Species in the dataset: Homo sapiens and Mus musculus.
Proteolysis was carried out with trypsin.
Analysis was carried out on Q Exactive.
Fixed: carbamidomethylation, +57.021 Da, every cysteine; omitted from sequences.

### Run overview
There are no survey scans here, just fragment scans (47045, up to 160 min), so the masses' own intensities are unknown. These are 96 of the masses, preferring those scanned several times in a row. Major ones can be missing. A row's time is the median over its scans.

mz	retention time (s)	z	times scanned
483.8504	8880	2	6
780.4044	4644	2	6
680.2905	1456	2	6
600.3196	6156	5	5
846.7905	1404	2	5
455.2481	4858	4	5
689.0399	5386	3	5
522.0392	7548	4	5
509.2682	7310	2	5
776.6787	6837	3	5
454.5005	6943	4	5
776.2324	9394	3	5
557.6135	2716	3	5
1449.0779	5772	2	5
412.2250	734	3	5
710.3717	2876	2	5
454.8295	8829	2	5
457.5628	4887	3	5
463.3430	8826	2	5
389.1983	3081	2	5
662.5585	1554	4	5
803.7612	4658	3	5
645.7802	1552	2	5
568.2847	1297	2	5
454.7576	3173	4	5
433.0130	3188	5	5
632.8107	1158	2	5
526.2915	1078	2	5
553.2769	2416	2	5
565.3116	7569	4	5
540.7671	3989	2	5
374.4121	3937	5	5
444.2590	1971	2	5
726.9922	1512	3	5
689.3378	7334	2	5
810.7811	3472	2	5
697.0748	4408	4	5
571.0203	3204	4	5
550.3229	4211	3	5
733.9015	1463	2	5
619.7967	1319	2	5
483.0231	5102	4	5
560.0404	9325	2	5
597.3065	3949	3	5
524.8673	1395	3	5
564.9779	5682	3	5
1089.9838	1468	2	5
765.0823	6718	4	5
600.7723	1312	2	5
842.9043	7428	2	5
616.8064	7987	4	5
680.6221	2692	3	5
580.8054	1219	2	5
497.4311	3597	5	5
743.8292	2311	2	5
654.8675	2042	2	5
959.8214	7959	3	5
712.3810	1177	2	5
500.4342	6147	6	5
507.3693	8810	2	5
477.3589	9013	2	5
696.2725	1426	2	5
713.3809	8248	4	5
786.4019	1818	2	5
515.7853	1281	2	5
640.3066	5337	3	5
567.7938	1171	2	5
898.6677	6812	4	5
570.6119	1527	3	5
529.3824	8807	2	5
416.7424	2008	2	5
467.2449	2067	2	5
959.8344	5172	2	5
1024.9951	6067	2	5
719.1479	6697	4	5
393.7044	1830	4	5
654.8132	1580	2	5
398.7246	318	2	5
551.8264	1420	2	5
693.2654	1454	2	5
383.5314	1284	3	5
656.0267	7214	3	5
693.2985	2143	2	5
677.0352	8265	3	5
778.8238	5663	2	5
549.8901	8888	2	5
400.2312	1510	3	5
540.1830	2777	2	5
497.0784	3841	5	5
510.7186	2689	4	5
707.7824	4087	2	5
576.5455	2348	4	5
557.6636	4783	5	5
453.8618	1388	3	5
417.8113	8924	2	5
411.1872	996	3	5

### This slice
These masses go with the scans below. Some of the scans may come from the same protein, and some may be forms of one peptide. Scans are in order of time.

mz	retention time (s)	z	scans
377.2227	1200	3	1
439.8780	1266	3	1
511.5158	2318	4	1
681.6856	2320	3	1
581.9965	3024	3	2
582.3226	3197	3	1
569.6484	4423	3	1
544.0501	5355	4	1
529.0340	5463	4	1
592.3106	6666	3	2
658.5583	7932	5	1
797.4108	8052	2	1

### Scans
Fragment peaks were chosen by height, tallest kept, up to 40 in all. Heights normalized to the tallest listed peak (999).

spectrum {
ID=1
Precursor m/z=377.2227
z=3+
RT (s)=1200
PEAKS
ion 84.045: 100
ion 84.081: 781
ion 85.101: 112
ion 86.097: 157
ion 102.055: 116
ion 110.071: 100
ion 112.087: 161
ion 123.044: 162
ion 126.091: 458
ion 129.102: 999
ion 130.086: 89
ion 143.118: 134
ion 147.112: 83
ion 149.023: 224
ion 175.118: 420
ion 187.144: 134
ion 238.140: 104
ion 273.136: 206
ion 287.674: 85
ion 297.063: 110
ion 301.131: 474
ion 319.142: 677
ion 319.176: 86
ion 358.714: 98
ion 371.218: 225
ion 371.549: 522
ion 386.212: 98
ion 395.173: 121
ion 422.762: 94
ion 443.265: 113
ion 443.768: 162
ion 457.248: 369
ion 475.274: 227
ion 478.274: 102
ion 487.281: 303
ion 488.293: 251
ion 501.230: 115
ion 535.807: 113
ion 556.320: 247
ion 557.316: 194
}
Best match: RTQAVVSGRR
Probability correct: 0.99
Explained peaks: y1 175.118; y4 475.274; y4^2+ 238.140; y5^2+ 287.674; y9^2+ 487.281; b3 386.212; b4 457.248; b5 556.320; b9^2+ 478.274; y5-NH3 557.316; prec-H2O^3+ 371.218; prec-NH3^3+ 371.549; imm Q-NH3 84.045; imm R-NH3 112.087

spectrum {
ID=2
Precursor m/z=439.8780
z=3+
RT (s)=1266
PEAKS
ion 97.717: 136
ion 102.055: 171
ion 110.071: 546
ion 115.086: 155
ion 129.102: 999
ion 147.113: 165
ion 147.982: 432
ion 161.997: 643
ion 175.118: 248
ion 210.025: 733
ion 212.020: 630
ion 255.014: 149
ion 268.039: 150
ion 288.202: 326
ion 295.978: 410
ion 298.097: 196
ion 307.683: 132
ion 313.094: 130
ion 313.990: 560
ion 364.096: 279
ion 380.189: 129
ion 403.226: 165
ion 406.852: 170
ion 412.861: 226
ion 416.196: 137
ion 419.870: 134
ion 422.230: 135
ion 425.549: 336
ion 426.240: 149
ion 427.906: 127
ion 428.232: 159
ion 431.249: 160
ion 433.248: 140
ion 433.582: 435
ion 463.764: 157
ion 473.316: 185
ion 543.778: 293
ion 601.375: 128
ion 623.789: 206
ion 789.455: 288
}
Best match: ACCHSTGAGKLR
Probability correct: 0.99
Explained peaks: y1 175.118; y2 288.202; y4 473.316; y6 601.375; y8 789.455; y9^2+ 463.764; y10^2+ 543.778; y11^2+ 623.789; y11^3+ 416.196; imm H 110.071

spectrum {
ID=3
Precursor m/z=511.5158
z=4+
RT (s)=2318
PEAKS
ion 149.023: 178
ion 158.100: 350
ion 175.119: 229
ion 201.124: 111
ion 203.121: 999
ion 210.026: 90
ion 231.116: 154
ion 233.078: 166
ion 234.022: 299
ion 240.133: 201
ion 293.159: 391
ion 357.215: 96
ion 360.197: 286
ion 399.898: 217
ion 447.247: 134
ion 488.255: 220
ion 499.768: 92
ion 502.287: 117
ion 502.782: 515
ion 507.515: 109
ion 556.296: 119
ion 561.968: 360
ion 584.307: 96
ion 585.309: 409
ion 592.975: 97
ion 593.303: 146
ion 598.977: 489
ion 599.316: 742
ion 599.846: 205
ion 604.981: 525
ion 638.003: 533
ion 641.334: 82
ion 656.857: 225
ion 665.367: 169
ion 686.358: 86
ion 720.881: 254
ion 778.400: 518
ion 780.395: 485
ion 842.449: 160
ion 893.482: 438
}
Best match: MVEKDQDGGRKLTPQGQR
Probability correct: 0.99
Explained peaks: y1 175.119; y3 360.197; y5 585.309; y5^2+ 293.159; y6 686.358; y11^3+ 399.898; y12^2+ 656.857; y13^2+ 720.881; y15^2+ 842.449; y15^3+ 561.968; y16^3+ 604.981; y17^3+ 638.003; b2 231.116; b4 488.255; b14^2+ 778.400; a2 203.121; int VEK 357.215

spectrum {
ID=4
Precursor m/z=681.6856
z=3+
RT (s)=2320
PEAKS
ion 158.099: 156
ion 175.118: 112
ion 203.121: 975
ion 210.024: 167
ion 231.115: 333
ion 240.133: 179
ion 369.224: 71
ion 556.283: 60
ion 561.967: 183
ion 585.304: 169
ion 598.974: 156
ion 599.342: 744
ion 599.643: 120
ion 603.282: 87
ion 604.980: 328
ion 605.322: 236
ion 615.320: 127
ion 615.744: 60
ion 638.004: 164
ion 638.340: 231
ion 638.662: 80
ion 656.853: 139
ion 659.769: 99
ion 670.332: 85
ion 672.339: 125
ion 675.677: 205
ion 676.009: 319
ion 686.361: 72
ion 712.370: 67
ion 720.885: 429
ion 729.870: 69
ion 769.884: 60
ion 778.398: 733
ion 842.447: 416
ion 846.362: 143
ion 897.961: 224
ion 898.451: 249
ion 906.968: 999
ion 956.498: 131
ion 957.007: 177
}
The same neutral mass as scan 3, at another charge and at about the same time. The peaks in common include scan 3's y5, y6, y12^2+, y13^2+, y15^2+, y15^3+, y16^3+ and y17^3+.
Best match: MVEKDQDGGRKLTPQGQR
Probability correct: 0.99
Explained peaks: y1 175.118; y5 585.304; y6 686.361; y11^2+ 599.342; y12^2+ 656.853; y13^2+ 720.885; y15^2+ 842.447; y15^3+ 561.967; y16^2+ 906.968; y16^3+ 604.980; y17^2+ 956.498; y17^3+ 638.004; b2 231.115; b5 603.282; b7 846.362; b13^2+ 729.870; b14^2+ 778.398; y13-NH3^2+ 712.370; y16-H2O^2+ 897.961; y16-NH3^2+ 898.451; b12-H2O^2+ 670.332; b14-NH3^2+ 769.884; a2 203.121; prec-H2O^3+ 675.677; prec-NH3^3+ 676.009; y17^3+ isotope 638.340; y17^2+ isotope 957.007

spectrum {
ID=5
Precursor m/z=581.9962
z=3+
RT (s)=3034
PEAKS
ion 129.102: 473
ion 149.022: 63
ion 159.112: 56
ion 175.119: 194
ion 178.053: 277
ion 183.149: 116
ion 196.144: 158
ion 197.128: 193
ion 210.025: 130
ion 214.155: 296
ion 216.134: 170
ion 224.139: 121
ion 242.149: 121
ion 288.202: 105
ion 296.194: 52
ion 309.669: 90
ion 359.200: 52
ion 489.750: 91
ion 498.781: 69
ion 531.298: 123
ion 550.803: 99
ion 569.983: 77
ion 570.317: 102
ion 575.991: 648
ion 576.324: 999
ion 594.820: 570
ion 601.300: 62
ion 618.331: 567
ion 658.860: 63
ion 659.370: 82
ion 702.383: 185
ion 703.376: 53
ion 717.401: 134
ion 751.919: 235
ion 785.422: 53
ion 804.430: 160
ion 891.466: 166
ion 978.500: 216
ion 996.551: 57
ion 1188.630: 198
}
Best match: QLVSKPLSSSVSNNKR
Probability correct: 0.99
Explained peaks: y1 175.119; y4 531.298; y5 618.331; y5^2+ 309.669; y6 717.401; y6^2+ 359.200; y7 804.430; y8 891.466; y9 978.500; y9^2+ 489.750; y11 1188.630; y11^2+ 594.820; y12^2+ 658.860; y13^2+ 702.383; y14^2+ 751.919; b2 242.149; y5-NH3 601.300; b2-H2O 224.139; a2 214.155; prec-H2O^3+ 575.991; prec-NH3^3+ 576.324; int SK 216.134

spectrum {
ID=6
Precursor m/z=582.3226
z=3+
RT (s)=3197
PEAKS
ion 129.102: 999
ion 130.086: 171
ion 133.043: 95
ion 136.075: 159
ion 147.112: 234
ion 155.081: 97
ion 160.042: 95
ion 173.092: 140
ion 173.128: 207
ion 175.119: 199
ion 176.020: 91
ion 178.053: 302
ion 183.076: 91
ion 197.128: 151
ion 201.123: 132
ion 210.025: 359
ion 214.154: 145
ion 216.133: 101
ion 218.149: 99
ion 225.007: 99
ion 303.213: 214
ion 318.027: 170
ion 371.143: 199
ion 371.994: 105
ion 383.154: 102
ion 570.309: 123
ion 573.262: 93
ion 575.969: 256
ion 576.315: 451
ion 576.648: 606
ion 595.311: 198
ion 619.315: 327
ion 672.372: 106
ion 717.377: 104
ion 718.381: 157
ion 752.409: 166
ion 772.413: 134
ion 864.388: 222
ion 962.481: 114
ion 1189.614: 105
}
Against scan 5, this peptide measures about 0.98 Da heavier. Recurring here: scan 5's y1. Shifted by that mass, divided by the ion's charge: that scan's y5 to 619.315, y6 to 718.381, y11 to 1189.614, y11^2+ to 595.311, y14^2+ to 752.409.
Best match: QLVSKPLSSSVSNN(deam)KR
Probability correct: 0.70
Competing matches: QLVSKPLSSSVSN(deam)NKR, 0.10
Localization is not certain.
Explained peaks for the leading candidate: y1 175.119; y2 303.213; y5 619.315; y6 718.381; y11 1189.614; y11^2+ 595.311; y14^2+ 752.409; a2 214.154; prec-H2O^3+ 576.315; prec-NH3^3+ 576.648

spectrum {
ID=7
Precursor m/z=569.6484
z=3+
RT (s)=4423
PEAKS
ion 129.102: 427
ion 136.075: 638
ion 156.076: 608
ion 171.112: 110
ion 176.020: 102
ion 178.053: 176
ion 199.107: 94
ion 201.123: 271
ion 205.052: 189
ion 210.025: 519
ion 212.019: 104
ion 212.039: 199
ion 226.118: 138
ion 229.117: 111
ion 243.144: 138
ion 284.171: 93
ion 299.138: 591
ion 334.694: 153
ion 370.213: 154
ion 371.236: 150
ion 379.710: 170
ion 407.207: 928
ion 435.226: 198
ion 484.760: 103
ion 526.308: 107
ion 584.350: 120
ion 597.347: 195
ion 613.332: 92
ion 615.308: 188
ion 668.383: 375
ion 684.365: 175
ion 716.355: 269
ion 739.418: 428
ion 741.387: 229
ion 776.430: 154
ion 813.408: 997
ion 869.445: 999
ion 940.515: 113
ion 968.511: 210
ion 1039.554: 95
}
Best match: DLDRIAGQVAAANKKH
Probability correct: 0.99
Explained peaks: y1 156.076; y2 284.171; y4 526.308; y5 597.347; y6 668.383; y6^2+ 334.694; y7 739.418; y7^2+ 370.213; b2 229.117; b5 613.332; b6 684.365; b7 741.387; b8 869.445; b8^2+ 435.226; b9 968.511; b9^2+ 484.760; b10 1039.554; b15^2+ 776.430; a2 201.123; a9 940.515; int VA 171.112; int NK 243.144
Further peaks fit a co-eluting peptide: YYPTEDVPR, charge 2, m/z 570.27; its peaks: y3 371.236; y5 615.308; y6 716.355; y7 813.408

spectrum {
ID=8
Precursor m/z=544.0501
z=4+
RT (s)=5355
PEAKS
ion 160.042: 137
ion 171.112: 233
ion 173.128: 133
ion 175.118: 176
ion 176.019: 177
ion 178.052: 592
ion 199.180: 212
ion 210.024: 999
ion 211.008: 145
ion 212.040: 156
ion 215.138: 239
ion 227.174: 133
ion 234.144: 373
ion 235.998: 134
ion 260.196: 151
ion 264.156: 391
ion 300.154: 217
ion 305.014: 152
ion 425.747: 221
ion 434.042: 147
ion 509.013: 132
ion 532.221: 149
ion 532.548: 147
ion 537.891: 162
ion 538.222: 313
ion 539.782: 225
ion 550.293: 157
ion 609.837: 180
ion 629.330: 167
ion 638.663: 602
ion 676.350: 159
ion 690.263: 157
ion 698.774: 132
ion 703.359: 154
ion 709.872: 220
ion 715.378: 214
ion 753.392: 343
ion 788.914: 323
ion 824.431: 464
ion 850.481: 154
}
Best match: GLELLAASEAPRDPPGQAKPR
Probability correct: 0.90
Explained peaks: y1 175.118; y8 850.481; y8^2+ 425.747; y11^2+ 609.837; y13^2+ 709.872; y14^2+ 753.392; y15^2+ 788.914; y16^2+ 824.431; b2 171.112; b3 300.154

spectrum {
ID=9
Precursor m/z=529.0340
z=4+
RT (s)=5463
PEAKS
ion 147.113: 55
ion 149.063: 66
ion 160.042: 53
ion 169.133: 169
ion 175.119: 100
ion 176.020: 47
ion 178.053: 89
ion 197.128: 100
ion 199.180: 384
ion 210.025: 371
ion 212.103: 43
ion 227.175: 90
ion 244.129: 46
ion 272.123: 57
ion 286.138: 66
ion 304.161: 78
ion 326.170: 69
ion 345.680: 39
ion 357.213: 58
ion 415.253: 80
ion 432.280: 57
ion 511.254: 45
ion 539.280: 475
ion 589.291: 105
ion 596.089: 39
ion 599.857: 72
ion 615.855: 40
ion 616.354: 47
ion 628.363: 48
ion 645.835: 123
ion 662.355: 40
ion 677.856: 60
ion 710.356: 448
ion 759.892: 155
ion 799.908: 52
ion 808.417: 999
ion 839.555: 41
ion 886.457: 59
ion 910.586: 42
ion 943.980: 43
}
Best match: IIDGVPVEITEKETREER
Probability correct: 0.99
Explained peaks: y1 175.119; y2 304.161; y5^2+ 345.680; y9^2+ 589.291; y10^2+ 645.835; y11^2+ 710.356; y12^2+ 759.892; y13^2+ 808.417; y13^3+ 539.280; y15^2+ 886.457; y16^2+ 943.980; b2 227.175; y13-NH3^2+ 799.908; a2 199.180; int VP-CO 169.133; int VP 197.128; int DGV 272.123; int IDG 286.138; int PVE 326.170

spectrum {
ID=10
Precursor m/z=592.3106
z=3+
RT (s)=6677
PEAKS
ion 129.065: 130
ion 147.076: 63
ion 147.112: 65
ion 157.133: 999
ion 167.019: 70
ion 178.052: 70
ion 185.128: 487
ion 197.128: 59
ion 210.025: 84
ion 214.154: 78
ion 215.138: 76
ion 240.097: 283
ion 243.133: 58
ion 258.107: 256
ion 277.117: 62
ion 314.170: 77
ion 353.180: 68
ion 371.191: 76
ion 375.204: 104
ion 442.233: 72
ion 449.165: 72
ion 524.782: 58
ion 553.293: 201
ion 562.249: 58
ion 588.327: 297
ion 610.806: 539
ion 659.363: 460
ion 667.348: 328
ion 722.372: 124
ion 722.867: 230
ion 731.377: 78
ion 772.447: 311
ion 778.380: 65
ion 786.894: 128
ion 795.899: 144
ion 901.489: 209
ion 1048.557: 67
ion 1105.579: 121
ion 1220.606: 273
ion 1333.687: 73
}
Best match: DGIRLDGSSFHQTTLK
Probability correct: 0.90
Explained peaks: y1 147.112; y9 1048.557; y9^2+ 524.782; y10 1105.579; y10^2+ 553.293; y11 1220.606; y11^2+ 610.806; y12 1333.687; y12^2+ 667.348

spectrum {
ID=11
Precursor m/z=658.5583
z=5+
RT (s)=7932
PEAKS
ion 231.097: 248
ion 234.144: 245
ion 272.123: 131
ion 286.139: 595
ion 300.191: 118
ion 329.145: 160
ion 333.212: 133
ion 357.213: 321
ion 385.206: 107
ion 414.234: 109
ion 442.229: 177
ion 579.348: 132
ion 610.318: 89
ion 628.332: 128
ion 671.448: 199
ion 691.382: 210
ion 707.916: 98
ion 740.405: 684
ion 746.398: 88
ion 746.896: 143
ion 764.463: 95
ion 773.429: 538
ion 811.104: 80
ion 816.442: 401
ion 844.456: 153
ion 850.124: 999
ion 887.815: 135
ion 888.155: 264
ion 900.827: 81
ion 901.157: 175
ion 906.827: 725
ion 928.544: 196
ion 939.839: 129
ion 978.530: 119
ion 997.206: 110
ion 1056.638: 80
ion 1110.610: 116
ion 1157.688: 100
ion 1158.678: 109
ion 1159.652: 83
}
Best match: SVLGDVGITEVFSDRADLSGITKEQPLKVSK
Probability correct: 0.99
Explained peaks: y2 234.144; y3 333.212; y6 671.448; y8 928.544; y9 1056.638; y10 1157.688; y10^2+ 579.348; y13^2+ 707.916; y14^2+ 764.463; y19^3+ 691.382; y20^3+ 740.405; y21^3+ 773.429; y22^3+ 816.442; y23^3+ 850.124; y24^3+ 887.815; y25^3+ 906.827; y28^3+ 997.206; b3 300.191; b4 357.213; b7 628.332; b7-H2O 610.318; int TE 231.097; int GDV 272.123; int LGD 286.139; int GDVG 329.145; int VLGD 385.206; y24^3+ isotope 888.155

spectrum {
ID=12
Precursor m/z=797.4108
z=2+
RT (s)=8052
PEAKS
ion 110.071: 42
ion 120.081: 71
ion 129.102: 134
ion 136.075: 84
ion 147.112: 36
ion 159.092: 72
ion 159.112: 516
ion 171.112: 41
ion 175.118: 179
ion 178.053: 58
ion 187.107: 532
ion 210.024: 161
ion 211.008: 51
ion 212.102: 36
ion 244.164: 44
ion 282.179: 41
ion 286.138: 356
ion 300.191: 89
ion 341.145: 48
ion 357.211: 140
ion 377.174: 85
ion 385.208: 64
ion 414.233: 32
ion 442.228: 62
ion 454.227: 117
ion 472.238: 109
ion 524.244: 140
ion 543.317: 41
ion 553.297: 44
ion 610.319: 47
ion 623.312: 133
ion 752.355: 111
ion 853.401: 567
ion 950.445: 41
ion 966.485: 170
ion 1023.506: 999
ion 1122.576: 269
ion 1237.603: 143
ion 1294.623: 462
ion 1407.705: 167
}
Best match: SVLGDVGITEVFSDR
Probability correct: 0.99
Explained peaks: y1 175.118; y3 377.174; y4 524.244; y5 623.312; y6 752.355; y7 853.401; y8 966.485; y9 1023.506; y10 1122.576; y11 1237.603; y12 1294.623; y13 1407.705; b2 187.107; b3 300.191; b4 357.211; b5 472.238; b3-H2O 282.179; b5-H2O 454.227; b6-H2O 553.297; b7-H2O 610.319; a2 159.112; int LG 171.112; int LGD 286.138; int VLGD 385.208; imm F 120.081

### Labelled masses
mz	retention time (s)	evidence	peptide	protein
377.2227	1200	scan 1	RTQAVVSGRR	YTHDC1
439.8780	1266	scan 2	ACCHSTGAGKLR	KIF20A
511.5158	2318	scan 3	MVEKDQDGGRKLTPQGQR	RPS19
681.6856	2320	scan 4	MVEKDQDGGRKLTPQGQR	RPS19
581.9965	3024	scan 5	QLVSKPLSSSVSNNKR	YTHDC1
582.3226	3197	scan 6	QLVSKPLSSSVSNN(deam)KR (site uncertain)	YTHDC1
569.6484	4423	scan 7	DLDRIAGQVAAANKKH	RPS19
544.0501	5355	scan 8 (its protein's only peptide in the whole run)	GLELLAASEAPRDPPGQAKPR	RPS19BP1 (rests on one peptide)
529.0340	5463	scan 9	IIDGVPVEITEKETREER	POSTN
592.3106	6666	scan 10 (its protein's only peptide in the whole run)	DGIRLDGSSFHQTTLK	Kirrel2 (rests on one peptide)
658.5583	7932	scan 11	SVLGDVGITEVFSDRADLSGITKEQPLKVSK	SERPINA1 of Bos taurus, a contaminant
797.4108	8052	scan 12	SVLGDVGITEVFSDR	SERPINA1 of Bos taurus, a contaminant

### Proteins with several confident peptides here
- Scans 1, 5 and 6: 2 peptides of YTH domain-containing protein 1 (YTHDC1, Q96MU7). These scans cover residues 68-83 and 666-675 of its 727 residues.
- Scans 3, 4 and 7: 2 peptides of Small ribosomal subunit protein eS19 (RPS19, P39019). These scans cover residues 112-145 of its 145 residues.
- Scans 11 and 12: 2 peptides of Alpha-1-antiproteinase (SERPINA1, P34955, Bos taurus), a common contaminant. These scans cover residues 323-353 of its 416 residues.